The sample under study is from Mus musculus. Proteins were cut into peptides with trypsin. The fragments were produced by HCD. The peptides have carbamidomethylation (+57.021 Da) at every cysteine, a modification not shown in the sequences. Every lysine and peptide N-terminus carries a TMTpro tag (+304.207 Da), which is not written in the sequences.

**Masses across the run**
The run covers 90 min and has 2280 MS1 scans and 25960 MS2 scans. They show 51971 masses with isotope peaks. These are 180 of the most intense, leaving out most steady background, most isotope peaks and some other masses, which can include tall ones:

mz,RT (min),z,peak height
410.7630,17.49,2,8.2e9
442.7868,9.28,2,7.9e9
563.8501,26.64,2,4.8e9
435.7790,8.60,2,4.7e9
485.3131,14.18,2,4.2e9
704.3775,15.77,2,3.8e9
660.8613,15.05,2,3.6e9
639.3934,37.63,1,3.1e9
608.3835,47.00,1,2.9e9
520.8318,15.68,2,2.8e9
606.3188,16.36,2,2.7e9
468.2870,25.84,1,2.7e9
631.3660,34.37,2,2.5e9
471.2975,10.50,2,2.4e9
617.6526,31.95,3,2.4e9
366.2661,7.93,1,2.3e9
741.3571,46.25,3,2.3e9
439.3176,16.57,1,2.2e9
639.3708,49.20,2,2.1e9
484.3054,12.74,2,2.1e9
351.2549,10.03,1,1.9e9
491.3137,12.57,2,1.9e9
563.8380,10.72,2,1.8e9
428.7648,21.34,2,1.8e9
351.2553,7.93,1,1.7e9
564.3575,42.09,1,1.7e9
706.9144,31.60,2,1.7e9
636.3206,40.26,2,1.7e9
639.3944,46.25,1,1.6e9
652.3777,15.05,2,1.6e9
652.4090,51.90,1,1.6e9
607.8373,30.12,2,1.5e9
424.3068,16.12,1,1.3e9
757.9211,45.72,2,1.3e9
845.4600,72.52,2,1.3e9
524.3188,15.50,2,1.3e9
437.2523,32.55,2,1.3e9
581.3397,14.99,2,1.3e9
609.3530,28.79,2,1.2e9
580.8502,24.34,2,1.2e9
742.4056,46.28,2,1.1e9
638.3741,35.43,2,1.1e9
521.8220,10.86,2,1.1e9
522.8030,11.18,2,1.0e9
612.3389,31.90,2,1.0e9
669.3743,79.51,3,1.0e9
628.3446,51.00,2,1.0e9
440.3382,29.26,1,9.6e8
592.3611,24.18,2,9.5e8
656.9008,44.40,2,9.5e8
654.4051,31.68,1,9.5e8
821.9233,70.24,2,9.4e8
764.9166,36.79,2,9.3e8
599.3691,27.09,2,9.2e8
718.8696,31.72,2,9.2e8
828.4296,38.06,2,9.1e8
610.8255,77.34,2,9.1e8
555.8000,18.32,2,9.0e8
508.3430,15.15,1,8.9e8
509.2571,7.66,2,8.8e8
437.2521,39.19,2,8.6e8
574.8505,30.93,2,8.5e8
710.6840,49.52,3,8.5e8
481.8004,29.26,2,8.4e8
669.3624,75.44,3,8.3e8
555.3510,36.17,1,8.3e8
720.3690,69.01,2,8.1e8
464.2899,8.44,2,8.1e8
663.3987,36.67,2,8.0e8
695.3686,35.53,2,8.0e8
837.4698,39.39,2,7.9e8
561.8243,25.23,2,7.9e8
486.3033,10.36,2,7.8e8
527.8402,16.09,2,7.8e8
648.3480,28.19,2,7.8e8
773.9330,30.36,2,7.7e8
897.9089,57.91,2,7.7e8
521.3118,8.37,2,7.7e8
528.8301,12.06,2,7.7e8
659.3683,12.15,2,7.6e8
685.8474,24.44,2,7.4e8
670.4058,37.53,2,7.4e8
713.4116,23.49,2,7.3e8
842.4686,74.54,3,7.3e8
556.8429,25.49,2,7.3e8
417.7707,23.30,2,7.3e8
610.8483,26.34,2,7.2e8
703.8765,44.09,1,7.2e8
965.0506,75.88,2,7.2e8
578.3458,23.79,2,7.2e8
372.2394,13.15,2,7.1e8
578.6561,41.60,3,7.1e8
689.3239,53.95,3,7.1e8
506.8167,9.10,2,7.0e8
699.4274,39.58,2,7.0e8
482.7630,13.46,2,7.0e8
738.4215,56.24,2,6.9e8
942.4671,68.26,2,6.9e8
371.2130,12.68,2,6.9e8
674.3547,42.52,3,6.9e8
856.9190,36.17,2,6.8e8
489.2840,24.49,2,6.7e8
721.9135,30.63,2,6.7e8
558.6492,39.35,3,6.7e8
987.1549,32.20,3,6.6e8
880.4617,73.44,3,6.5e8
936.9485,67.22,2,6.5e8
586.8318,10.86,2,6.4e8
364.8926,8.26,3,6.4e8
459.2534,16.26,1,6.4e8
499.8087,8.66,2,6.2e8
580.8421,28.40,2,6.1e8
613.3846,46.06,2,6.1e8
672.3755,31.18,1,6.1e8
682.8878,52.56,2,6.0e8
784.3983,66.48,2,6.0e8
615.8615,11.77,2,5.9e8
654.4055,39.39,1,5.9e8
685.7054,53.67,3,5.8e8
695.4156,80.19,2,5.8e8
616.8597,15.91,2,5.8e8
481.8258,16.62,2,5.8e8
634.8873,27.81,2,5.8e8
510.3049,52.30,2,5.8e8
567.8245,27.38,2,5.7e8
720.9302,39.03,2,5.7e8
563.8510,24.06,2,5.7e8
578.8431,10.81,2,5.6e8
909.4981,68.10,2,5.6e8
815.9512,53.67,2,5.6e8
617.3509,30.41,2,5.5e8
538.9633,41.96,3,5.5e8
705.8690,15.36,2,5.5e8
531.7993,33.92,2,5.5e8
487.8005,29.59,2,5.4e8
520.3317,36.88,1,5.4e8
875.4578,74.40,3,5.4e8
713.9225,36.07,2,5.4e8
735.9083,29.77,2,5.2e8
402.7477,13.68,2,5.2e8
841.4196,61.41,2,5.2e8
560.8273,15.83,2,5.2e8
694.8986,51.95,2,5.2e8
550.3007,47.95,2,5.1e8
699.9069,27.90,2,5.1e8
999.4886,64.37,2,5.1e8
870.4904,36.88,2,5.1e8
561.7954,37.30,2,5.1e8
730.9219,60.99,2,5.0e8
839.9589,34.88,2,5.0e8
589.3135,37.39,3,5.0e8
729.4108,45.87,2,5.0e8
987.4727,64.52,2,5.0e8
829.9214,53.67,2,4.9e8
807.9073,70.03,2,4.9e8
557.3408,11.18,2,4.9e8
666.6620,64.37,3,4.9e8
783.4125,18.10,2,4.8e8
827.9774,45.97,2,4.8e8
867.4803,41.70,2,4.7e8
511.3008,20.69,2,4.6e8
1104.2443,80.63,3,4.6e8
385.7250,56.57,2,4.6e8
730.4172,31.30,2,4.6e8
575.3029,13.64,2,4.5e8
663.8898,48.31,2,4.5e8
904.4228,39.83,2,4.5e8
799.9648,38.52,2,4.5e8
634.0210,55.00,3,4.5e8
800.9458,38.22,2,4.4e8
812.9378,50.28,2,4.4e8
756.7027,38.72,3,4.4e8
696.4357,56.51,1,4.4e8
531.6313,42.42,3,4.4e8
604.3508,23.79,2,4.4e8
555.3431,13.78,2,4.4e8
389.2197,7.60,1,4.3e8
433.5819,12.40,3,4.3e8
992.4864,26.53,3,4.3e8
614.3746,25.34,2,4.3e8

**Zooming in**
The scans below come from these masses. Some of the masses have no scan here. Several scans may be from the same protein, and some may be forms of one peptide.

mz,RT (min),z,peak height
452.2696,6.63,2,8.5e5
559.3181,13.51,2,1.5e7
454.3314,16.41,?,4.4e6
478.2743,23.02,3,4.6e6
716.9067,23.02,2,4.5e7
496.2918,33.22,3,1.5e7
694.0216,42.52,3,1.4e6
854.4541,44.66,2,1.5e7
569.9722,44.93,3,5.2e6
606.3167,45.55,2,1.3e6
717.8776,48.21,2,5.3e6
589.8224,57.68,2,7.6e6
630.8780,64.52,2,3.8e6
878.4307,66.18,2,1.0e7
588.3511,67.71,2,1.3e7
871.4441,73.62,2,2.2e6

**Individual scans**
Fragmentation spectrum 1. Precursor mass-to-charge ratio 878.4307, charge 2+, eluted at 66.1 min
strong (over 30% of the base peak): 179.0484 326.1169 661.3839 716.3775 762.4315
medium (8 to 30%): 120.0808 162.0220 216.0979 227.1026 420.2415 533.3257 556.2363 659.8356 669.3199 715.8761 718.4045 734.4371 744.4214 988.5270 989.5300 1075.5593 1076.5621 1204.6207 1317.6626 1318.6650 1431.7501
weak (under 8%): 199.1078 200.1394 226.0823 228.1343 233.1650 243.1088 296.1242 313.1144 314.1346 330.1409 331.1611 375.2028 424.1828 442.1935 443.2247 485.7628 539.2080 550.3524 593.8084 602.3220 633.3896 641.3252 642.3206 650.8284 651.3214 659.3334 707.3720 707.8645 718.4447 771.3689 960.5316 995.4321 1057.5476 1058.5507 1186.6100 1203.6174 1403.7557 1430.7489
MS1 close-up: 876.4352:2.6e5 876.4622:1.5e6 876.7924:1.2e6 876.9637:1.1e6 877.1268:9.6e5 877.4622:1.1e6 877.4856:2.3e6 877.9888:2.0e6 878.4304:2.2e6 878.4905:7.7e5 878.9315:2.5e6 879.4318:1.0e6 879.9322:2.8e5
Candidate: DLQTPESQNLFC
Confidence: almost certain
Not ruled out: none close
Source protein: Protein VAC14 homolog (Vac14, Q80WQ2)
Matched peaks: imm(F) = 120.0808; y_1+ = 179.0484; internal TP = 199.1078; internal NL-CO = 200.1394; internal SQ = 216.0979; internal PE = 227.1026; internal NL = 228.1343; internal QN = 243.1088; internal PES-H2O = 296.1242; internal PES = 314.1346; y_2+ = 326.1169; internal SQN = 330.1409; internal NLF = 375.2028; b_1+ = 420.2415; internal PESQ = 442.1935; internal SQNL = 443.2247; b_2+ = 533.3257; internal PESQN = 556.2363; a_3+ = 633.3896; b_3+ = 661.3839; internal PESQNL = 669.3199; a_4+ = 734.4371; b_4-H2O+ = 744.4214; b_4+ = 762.4315; a_6+ = 960.5316; b_6+ = 988.5270; b_6+ isotope = 989.5300; b_7-H2O+ = 1057.5476; b_7-H2O+ isotope = 1058.5507; b_7+ = 1075.5593; b_7+ isotope = 1076.5621; b_8+ = 1203.6174; b_9+ = 1317.6626; b_10+ = 1430.7489

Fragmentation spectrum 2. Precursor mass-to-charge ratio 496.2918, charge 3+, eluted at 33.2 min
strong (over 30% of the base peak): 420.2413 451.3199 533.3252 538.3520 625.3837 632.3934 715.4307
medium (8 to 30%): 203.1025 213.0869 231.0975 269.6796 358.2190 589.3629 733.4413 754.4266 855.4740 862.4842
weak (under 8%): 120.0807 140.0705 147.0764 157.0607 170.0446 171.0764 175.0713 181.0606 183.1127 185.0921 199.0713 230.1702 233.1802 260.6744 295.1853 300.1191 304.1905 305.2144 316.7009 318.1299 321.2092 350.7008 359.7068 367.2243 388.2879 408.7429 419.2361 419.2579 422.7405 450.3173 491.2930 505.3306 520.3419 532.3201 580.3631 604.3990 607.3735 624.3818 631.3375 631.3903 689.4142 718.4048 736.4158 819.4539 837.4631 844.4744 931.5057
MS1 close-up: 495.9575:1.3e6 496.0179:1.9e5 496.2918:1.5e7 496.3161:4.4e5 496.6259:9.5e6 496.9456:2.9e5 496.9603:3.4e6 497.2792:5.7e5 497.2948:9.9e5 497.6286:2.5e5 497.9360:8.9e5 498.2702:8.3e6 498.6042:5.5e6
Candidate: DIVTESSK
Confidence: almost certain
Not ruled out: none close
Source protein: Protein VAC14 homolog (Vac14, Q80WQ2)
Matched peaks: internal SS-CO = 147.0764; internal SS-H2O = 157.0607; internal SS = 175.0713; internal TE-CO = 203.1025; internal TE-H2O = 213.0869; internal TE = 231.0975; y_2-H2O++ = 260.6744; y_2++ = 269.6796; internal TES-H2O = 300.1191; y_3-H2O++ = 304.1905; tag ion = 305.2144; internal TES = 318.1299; y_5-H2O++ = 419.2361; b_1+ = 420.2413; y_1+ = 451.3199; a_2+ = 505.3306; y_2-H2O+ = 520.3419; b_2+ = 533.3252; y_2+ = 538.3520; a_3+ = 604.3990; y_3-H2O+ = 607.3735; y_3+ = 625.3837; b_3+ = 632.3934; b_4-H2O+ = 715.4307; b_4+ = 733.4413; y_4-H2O+ = 736.4158; y_4+ = 754.4266; y_5-H2O+ = 837.4631; b_5-H2O+ = 844.4744; y_5+ = 855.4740; b_5+ = 862.4842; b_6-H2O+ = 931.5057

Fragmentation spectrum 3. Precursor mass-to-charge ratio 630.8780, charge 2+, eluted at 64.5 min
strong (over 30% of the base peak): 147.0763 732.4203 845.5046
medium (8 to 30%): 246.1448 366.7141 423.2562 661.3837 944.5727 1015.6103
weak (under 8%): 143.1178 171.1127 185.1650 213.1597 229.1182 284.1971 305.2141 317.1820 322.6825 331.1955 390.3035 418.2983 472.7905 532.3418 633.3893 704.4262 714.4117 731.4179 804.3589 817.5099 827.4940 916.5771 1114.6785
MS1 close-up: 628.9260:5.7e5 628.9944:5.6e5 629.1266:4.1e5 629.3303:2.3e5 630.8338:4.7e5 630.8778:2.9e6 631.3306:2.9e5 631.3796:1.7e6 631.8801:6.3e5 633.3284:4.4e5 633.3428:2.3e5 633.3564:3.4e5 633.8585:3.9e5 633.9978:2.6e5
Candidate: INEAIVAVQ
Confidence: almost certain
Not ruled out: none close
Source protein: RNA transcription, translation and transport factor protein (RTRAF, Q9CQE8)
Matched peaks: internal VA-CO = 143.1178; y_1+ = 147.0763; internal VA = 171.1127; internal IV-CO = 185.1650; internal IV = 213.1597; y_2-NH3+ = 229.1182; y_2+ = 246.1448; internal AIV = 284.1971; tag ion = 305.2141; y_3+ = 317.1820; a_1+ = 390.3035; b_1+ = 418.2983; b_2+ = 532.3418; a_3+ = 633.3893; b_3+ = 661.3837; a_4+ = 704.4262; b_4-H2O+ = 714.4117; b_4+ = 732.4203; a_5+ = 817.5099; b_5-H2O+ = 827.4940; b_5+ = 845.5046; a_6+ = 916.5771; b_6+ = 944.5727; b_7+ = 1015.6103; b_8+ = 1114.6785

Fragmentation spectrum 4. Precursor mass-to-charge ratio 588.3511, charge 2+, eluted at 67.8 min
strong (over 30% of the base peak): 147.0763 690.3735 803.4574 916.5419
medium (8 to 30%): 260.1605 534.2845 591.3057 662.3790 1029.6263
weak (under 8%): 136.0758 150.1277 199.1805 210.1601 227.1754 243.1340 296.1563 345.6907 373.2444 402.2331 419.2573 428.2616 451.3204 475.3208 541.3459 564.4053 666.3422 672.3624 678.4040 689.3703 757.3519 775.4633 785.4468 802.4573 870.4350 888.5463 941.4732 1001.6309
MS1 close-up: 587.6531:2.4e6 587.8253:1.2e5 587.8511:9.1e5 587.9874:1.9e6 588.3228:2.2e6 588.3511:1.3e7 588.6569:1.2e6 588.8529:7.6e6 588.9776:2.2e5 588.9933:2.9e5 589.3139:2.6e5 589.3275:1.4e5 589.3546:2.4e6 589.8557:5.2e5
Candidate: NDGVLLLQ
Confidence: almost certain
Not ruled out: none close
Source protein: General vesicular transport factor p115 (Uso1, Q9Z1Z0)
Matched peaks: y_1+ = 147.0763; internal LL-CO = 199.1805; internal LL = 227.1754; y_2-NH3+ = 243.1340; y_2+ = 260.1605; y_3+ = 373.2444; b_1+ = 419.2573; b_2+ = 534.2845; b_3+ = 591.3057; a_4+ = 662.3790; b_4-H2O+ = 672.3624; b_4+ = 690.3735; a_5+ = 775.4633; b_5-H2O+ = 785.4468; b_5+ = 803.4574; a_6+ = 888.5463; b_6+ = 916.5419; a_7+ = 1001.6309; b_7+ = 1029.6263

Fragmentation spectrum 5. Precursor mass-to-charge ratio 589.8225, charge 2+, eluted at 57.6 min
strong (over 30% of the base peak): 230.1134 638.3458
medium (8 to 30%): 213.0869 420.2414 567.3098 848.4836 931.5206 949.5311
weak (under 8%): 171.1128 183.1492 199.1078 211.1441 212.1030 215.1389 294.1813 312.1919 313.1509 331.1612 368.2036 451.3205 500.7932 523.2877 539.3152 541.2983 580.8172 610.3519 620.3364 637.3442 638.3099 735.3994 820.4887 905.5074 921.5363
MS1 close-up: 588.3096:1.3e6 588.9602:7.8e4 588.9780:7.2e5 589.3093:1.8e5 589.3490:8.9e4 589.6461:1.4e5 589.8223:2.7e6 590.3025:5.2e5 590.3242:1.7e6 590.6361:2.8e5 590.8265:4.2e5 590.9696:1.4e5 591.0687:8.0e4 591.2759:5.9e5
Candidate: DFAPLTPN
Confidence: almost certain
Not ruled out: none close
Source protein: Protein VAC14 homolog (Vac14, Q80WQ2)
Matched peaks: internal TP-CO = 171.1128; internal PL-CO = 183.1492; internal TP = 199.1078; internal PL = 211.1441; y_2-H2O+ = 212.1030; y_2-NH3+ = 213.0869; internal LT = 215.1389; y_2+ = 230.1134; internal PLT-H2O = 294.1813; internal PLT = 312.1919; y_3-H2O+ = 313.1509; y_3+ = 331.1612; b_1+ = 420.2414; y_5-H2O+ = 523.2877; a_2+ = 539.3152; y_5+ = 541.2983; b_2+ = 567.3098; p-H2O++ = 580.8172; a_3+ = 610.3519; b_3-H2O+ = 620.3364; b_3+ = 638.3458; b_4+ = 735.3994; a_5+ = 820.4887; b_5+ = 848.4836; a_6+ = 921.5363; b_6-H2O+ = 931.5206; b_6+ = 949.5311

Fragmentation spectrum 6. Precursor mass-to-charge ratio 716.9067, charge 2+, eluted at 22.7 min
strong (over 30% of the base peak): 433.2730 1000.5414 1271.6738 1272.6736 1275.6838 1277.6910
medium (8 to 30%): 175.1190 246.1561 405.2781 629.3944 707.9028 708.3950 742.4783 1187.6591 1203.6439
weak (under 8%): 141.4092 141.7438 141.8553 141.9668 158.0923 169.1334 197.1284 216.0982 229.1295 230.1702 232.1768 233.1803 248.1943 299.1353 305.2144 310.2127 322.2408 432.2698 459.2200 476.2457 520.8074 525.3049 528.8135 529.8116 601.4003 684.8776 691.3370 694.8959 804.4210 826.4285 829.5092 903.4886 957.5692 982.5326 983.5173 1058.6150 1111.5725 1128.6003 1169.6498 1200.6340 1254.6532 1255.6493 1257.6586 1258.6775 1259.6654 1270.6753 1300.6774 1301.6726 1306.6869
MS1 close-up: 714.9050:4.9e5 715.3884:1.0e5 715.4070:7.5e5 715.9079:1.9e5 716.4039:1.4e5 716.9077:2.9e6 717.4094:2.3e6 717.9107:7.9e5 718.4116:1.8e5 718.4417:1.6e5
Candidate: QPVLSQTEAR
Confidence: almost certain
Not ruled out: none close
Source protein: Proteasome subunit beta type-4 (Psmb4, P99026)
Matched peaks: y_1-NH3+ = 158.0923; internal PV-CO = 169.1334; y_1+ = 175.1190; internal PV = 197.1284; internal SQ = 216.0982; y_2-NH3+ = 229.1295; y_2+ = 246.1561; tag ion = 305.2144; internal PVL = 310.2127; a_1+ = 405.2781; b_1+ = 433.2730; y_4-NH3+ = 459.2200; y_4+ = 476.2457; internal PVLSQ = 525.3049; a_3+ = 601.4003; b_3+ = 629.3944; y_6+ = 691.3370; p-H2O++ = 707.9028; p-NH3++ = 708.3950; b_4+ = 742.4783; y_7+ = 804.4210; b_5+ = 829.5092; y_8+ = 903.4886; b_6+ = 957.5692; y_9-H2O+ = 982.5326; y_9-NH3+ = 983.5173; y_9+ = 1000.5414; b_7+ = 1058.6150; b_8-H2O+ = 1169.6498; b_8+ = 1187.6591

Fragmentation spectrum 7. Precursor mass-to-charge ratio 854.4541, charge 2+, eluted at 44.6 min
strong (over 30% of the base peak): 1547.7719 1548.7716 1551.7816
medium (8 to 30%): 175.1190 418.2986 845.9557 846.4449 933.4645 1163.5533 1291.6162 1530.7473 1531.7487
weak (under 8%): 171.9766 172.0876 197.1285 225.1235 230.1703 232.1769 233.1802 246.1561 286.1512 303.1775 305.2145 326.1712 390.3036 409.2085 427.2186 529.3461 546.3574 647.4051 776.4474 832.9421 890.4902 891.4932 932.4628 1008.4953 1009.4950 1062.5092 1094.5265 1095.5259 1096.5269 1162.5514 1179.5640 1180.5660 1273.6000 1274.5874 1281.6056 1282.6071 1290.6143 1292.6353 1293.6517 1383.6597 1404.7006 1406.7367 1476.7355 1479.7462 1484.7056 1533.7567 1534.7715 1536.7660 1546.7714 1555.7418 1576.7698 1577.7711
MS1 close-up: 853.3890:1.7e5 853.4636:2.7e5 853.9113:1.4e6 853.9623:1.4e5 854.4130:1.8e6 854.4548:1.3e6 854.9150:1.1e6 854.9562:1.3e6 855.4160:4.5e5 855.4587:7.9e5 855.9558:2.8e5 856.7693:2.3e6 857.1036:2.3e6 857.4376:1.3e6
Candidate: LQTENCELLQR
Confidence: almost certain
Not ruled out: none close
Source protein: General vesicular transport factor p115 (Uso1, Q9Z1Z0)
Matched peaks: y_1+ = 175.1190; y_2-NH3+ = 286.1512; y_2+ = 303.1775; tag ion = 305.2145; a_1+ = 390.3036; b_1+ = 418.2986; y_4+ = 529.3461; b_2+ = 546.3574; b_3+ = 647.4051; b_4+ = 776.4474; b_5+ = 890.4902; b_5+ isotope = 891.4932; y_7+ = 932.4628; y_9+ = 1162.5514; b_7+ = 1179.5640; y_10+ = 1290.6143

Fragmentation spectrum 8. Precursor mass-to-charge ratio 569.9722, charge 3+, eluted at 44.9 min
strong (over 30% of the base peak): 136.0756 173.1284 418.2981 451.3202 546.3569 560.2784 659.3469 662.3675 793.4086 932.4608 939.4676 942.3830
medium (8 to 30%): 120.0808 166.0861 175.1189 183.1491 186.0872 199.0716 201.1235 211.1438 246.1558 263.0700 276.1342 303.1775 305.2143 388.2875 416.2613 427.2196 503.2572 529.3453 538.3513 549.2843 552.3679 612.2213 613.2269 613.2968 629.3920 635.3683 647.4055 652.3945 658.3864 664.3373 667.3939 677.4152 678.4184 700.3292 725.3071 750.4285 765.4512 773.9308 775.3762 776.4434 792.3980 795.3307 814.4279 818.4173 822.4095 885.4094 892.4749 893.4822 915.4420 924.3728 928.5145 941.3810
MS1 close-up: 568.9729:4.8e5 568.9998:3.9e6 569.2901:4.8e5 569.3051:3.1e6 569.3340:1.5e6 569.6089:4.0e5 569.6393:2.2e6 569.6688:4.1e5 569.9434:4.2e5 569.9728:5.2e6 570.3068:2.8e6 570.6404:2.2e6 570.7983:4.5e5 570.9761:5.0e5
Same neutral mass as scan 7, in a different charge state and at about the same time. Shared peaks include that scan's b_1+, b_2+, b_3+, b_4+, y_1+, y_2+, y_4+ and y_7+.
Candidate: LQTENCELLQR
Confidence: almost certain
Not ruled out: none close
Source protein: General vesicular transport factor p115 (Uso1, Q9Z1Z0)
Matched peaks: y_1+ = 175.1189; y_2+ = 303.1775; tag ion = 305.2143; y_3+ = 416.2613; b_1+ = 418.2981; y_4+ = 529.3453; b_2+ = 546.3569; b_3-H2O+ = 629.3920; b_3+ = 647.4055; y_5+ = 658.3864; b_4+ = 776.4434; y_6+ = 818.4173; y_7-NH3+ = 915.4420; y_7+ = 932.4608

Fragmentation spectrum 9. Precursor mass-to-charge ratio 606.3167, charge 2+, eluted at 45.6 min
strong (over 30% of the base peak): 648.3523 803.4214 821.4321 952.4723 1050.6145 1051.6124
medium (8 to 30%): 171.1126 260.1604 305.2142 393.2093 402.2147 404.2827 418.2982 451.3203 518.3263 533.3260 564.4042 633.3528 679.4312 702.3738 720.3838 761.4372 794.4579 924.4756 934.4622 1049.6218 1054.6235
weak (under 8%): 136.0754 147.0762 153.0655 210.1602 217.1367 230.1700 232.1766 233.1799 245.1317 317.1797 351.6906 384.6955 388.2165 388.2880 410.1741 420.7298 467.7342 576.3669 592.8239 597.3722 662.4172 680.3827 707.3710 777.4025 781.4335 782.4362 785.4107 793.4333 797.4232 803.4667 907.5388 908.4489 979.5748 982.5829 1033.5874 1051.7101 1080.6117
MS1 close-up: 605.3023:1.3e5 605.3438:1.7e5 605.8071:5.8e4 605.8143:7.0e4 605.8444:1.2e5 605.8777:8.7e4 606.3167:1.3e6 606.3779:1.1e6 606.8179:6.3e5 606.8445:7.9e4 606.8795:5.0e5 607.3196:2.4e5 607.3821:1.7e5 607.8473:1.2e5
Candidate: VNDSTMLGA
Confidence: almost certain
Not ruled out: none close
Source protein: Proteasome subunit beta type-4 (Psmb4, P99026)
Matched peaks: y_2+ = 147.0762; internal LG = 171.1126; internal ML-CO = 217.1367; internal ML = 245.1317; y_3+ = 260.1604; tag ion = 305.2142; b_1+ = 404.2827; b_2+ = 518.3263; b_3+ = 633.3528; b_4-H2O+ = 702.3738; b_4+ = 720.3838; a_5+ = 793.4333; b_5-H2O+ = 803.4214; b_5+ = 821.4321; a_6+ = 924.4756; b_6-H2O+ = 934.4622; b_6+ = 952.4723

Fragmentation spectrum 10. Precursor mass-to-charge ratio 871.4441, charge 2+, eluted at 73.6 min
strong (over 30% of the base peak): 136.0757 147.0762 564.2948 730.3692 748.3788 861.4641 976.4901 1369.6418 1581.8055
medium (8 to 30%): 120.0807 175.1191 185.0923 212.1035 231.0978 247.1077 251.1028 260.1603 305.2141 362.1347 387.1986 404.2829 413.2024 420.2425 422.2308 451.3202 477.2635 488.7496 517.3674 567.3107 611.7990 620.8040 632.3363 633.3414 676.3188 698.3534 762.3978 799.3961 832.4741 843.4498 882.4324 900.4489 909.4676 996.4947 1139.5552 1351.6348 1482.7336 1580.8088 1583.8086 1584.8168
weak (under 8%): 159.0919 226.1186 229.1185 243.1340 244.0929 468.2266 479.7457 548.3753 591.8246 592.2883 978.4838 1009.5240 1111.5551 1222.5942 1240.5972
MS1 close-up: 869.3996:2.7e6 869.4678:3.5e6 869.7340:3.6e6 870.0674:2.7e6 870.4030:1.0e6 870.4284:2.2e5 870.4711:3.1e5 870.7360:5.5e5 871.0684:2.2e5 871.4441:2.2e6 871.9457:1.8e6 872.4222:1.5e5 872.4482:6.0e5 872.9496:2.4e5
Candidate: GDSPSIDYTELLQ
Confidence: almost certain
Not ruled out: none close
Source protein: Protein VAC14 homolog (Vac14, Q80WQ2)
Matched peaks: imm(Y) = 136.0757; y_1+ = 147.0762; internal SP = 185.0923; internal ID = 229.1185; internal TE = 231.0978; y_2-NH3+ = 243.1340; y_2+ = 260.1603; tag ion = 305.2141; internal PSID = 413.2024; b_2+ = 477.2635; b_3+ = 564.2948; b_5-H2O+ = 730.3692; b_5+ = 748.3788; b_6-H2O+ = 843.4498; b_6+ = 861.4641; b_7+ = 976.4901; a_8+ = 1111.5551; b_8+ = 1139.5552; b_9-H2O+ = 1222.5942; b_9+ = 1240.5972; b_10-H2O+ = 1351.6348; b_10+ = 1369.6418; b_11+ = 1482.7336

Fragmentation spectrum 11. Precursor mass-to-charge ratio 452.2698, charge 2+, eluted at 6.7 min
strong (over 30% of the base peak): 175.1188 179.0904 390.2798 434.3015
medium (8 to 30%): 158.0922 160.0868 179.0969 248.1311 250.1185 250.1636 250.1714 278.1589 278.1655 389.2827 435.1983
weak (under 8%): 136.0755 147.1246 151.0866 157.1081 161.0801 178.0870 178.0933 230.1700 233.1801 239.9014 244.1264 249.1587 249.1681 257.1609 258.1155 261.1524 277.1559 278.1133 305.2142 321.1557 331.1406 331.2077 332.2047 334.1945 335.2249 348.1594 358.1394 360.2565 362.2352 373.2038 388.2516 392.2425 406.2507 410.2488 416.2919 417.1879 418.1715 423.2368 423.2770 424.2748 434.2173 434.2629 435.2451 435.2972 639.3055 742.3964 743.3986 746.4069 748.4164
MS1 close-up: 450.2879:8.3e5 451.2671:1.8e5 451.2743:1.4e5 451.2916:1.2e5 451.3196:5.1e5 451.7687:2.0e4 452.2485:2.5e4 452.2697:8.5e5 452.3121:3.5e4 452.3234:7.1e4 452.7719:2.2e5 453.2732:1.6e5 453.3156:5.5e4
Candidate: not identified

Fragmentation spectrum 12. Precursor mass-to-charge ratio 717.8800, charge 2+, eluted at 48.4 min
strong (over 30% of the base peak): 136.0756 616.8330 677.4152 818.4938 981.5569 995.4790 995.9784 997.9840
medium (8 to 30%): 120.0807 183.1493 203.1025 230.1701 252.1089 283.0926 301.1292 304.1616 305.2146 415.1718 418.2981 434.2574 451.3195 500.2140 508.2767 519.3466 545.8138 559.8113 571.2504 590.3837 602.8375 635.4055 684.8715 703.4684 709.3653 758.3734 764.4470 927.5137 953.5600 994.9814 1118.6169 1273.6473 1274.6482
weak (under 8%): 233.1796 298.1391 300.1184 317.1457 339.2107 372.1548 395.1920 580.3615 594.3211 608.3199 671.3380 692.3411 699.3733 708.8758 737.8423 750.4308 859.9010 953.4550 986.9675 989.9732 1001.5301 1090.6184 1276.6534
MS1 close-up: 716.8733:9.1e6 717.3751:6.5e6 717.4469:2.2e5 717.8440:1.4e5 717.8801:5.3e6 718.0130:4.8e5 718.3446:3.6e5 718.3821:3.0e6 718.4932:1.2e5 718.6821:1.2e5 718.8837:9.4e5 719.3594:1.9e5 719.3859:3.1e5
Candidate: LTALDYHNPS
Confidence: almost certain
Not ruled out: none close
Source protein: RNA transcription, translation and transport factor protein (RTRAF, Q9CQE8)
Matched peaks: imm(Y) = 136.0756; y_2+ = 203.1025; internal HN = 252.1089; y_3-NH3+ = 300.1184; internal YH = 301.1292; tag ion = 305.2146; y_3+ = 317.1457; internal YHN = 415.1718; b_1+ = 418.2981; b_2+ = 519.3466; b_7++ = 559.8113; b_3+ = 590.3837; b_8-NH3++ = 608.3199; b_8++ = 616.8330; b_4+ = 703.4684; p-H2O++ = 708.8758; p-NH3++ = 709.3653; b_5+ = 818.4938; a_6+ = 953.5600; b_6+ = 981.5569; a_7+ = 1090.6184; b_7+ = 1118.6169

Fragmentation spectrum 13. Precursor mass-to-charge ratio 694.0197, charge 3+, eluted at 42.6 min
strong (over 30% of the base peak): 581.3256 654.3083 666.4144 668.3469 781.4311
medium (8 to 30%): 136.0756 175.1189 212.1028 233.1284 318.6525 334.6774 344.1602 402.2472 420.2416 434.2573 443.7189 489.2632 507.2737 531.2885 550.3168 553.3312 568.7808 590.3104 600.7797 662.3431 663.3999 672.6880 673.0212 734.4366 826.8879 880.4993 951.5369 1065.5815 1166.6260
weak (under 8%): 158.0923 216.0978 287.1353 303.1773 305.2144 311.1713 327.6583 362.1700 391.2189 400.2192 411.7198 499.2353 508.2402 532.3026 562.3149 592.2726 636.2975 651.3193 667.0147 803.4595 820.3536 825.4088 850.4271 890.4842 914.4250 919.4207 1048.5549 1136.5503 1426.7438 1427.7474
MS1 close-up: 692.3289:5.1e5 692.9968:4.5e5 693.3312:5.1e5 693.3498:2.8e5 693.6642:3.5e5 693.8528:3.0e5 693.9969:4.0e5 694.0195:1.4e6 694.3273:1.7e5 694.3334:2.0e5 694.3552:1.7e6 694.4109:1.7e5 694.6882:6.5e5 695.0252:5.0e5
Candidate: DSM(ox)PYTNAVIHEVQR
Confidence: almost certain
Not ruled out: none close
Source protein: unspecific monooxygenase (Cyp2j9, Q9CRQ9)
Matched peaks: imm(Y) = 136.0756; y_1-NH3+ = 158.0923; y_1+ = 175.1189; internal TN = 216.0978; internal TNA = 287.1353; y_2+ = 303.1773; tag ion = 305.2144; y_5++ = 334.6774; internal PYT-H2O = 344.1602; internal PYT = 362.1700; y_6++ = 391.2189; y_3+ = 402.2472; b_1+ = 420.2416; b_2-H2O+ = 489.2632; b_2+ = 507.2737; y_4+ = 531.2885; b_3-CH4SO+ = 590.3104; b_3-H2O+ = 636.2975; y_5-NH3+ = 651.3193; b_3+ = 654.3083; y_5+ = 668.3469; p-CH4SO+++ = 672.6880; p-CH4SO+++ isotope = 673.0212; y_6+ = 781.4311; b_5-CH4SO+ = 850.4271; y_7+ = 880.4993; b_5+ = 914.4250; y_8+ = 951.5369; y_9-NH3+ = 1048.5549; y_9+ = 1065.5815; b_8-CH4SO+ = 1136.5503; y_10+ = 1166.6260; y_12+ = 1426.7438; y_12+ isotope = 1427.7474

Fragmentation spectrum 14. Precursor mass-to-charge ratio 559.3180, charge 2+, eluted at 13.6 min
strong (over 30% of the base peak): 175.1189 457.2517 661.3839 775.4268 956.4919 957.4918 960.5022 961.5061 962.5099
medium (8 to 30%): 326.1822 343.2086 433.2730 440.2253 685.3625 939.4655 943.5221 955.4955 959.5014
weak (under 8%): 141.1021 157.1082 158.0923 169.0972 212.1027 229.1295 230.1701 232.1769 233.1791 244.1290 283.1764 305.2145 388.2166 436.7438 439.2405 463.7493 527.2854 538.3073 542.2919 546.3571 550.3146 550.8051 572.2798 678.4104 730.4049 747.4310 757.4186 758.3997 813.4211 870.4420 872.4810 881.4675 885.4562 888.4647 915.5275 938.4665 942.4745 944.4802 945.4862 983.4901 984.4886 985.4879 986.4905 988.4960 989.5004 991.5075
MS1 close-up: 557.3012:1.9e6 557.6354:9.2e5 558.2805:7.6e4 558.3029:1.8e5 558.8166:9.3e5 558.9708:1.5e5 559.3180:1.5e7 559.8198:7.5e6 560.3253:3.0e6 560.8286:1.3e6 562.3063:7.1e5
Candidate: QLDNPAR
Confidence: almost certain
Not ruled out: none close
Source protein: Ubiquitin carboxyl-terminal hydrolase 5 (Usp5, P56399)
Matched peaks: internal PA-CO = 141.1021; y_1-H2O+ = 157.1082; y_1-NH3+ = 158.0923; internal PA = 169.0972; y_1+ = 175.1189; internal NP = 212.1027; y_4++ = 229.1295; tag ion = 305.2145; y_3-NH3+ = 326.1822; y_3+ = 343.2086; b_1+ = 433.2730; y_4-H2O+ = 439.2405; y_4-NH3+ = 440.2253; y_4+ = 457.2517; b_2+ = 546.3571; p-H2O++ = 550.3146; p-NH3++ = 550.8051; y_5+ = 572.2798; b_3+ = 661.3839; y_6+ = 685.3625; a_4+ = 747.4310; b_4-H2O+ = 757.4186; b_4-NH3+ = 758.3997; b_4+ = 775.4268; b_5+ = 872.4810; a_6+ = 915.5275; b_6+ = 943.5221

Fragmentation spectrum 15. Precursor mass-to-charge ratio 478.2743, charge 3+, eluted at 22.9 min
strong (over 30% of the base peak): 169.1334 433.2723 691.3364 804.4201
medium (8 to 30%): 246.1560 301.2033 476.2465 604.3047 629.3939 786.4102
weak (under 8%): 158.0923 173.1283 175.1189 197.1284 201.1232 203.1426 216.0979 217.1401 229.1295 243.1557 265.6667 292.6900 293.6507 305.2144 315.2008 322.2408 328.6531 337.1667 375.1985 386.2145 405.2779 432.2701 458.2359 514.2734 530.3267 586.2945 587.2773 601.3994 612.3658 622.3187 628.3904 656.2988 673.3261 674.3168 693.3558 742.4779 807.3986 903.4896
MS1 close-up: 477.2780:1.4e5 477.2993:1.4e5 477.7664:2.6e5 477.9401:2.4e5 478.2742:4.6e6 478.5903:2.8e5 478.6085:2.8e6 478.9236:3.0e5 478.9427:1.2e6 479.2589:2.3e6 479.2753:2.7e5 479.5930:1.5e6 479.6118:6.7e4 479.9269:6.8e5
The same neutral mass as scan 6, at another charge and at about the same time. The peaks in common include that scan's b_3+, b_4+, y_1+, y_2+, y_4+, y_6+, y_7+ and y_8+.
Candidate: QPVLSQTEAR
Confidence: almost certain
Not ruled out: none close
Source protein: Proteasome subunit beta type-4 (Psmb4, P99026)
Matched peaks: y_1-NH3+ = 158.0923; internal PV-CO = 169.1334; internal LS-CO = 173.1283; y_1+ = 175.1189; internal PV = 197.1284; internal LS = 201.1232; internal SQ = 216.0979; y_2-NH3+ = 229.1295; y_2+ = 246.1560; y_5-H2O++ = 293.6507; tag ion = 305.2144; y_6-H2O++ = 337.1667; y_3+ = 375.1985; a_1+ = 405.2779; b_1+ = 433.2723; y_4-H2O+ = 458.2359; y_4+ = 476.2465; b_2+ = 530.3267; y_5-H2O+ = 586.2945; y_5-NH3+ = 587.2773; a_3+ = 601.3994; y_5+ = 604.3047; b_3-NH3+ = 612.3658; b_3+ = 629.3939; y_6-H2O+ = 673.3261; y_6-NH3+ = 674.3168; y_6+ = 691.3364; b_4+ = 742.4779; y_7-H2O+ = 786.4102; y_7+ = 804.4201; y_8+ = 903.4896
Probable co-eluting peptide: MEGANIQPNR [z=3] - y_3+ = 386.2145; y_4+ = 514.2734; b_3+ = 622.3187; b_4+ = 693.3558; b_5+ = 807.3986

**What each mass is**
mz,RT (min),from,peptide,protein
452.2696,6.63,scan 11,not assigned,-
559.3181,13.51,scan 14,QLDNPAR,Usp5
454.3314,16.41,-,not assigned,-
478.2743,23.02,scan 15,QPVLSQTEAR,Psmb4
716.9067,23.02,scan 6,QPVLSQTEAR,Psmb4
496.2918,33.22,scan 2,DIVTESSK,Vac14
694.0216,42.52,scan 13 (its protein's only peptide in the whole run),DSM(ox)PYTNAVIHEVQR,Cyp2j9 (rests on one peptide)
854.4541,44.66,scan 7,LQTENCELLQR,Uso1
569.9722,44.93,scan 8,LQTENCELLQR,Uso1
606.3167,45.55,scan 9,VNDSTMLGA,Psmb4
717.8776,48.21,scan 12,LTALDYHNPS,RTRAF
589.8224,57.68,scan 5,DFAPLTPN,Vac14
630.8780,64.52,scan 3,INEAIVAVQ,RTRAF
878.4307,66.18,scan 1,DLQTPESQNLFC,Vac14
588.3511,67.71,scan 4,NDGVLLLQ,Uso1
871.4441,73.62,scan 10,GDSPSIDYTELLQ,Vac14

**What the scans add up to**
- Scans 1, 2, 5 and 10: 4 peptides of Protein VAC14 homolog (Vac14, Q80WQ2). These scans cover residues 6-13, 163-170, 608-619 and 741-753 of its 782 residues.
- Scans 3 and 12: 2 peptides of RNA transcription, translation and transport factor protein (RTRAF, Q9CQE8). These scans cover residues 6-15 and 219-227 of its 244 residues.
- Scans 4, 7 and 8: 2 peptides of General vesicular transport factor p115 (Uso1, Q9Z1Z0). These scans cover residues 184-191 and 811-821 of its 959 residues.
- Scans 6, 9 and 15: 2 peptides of Proteasome subunit beta type-4 (Psmb4, P99026). These scans cover residues 90-98 and 202-211 of its 264 residues.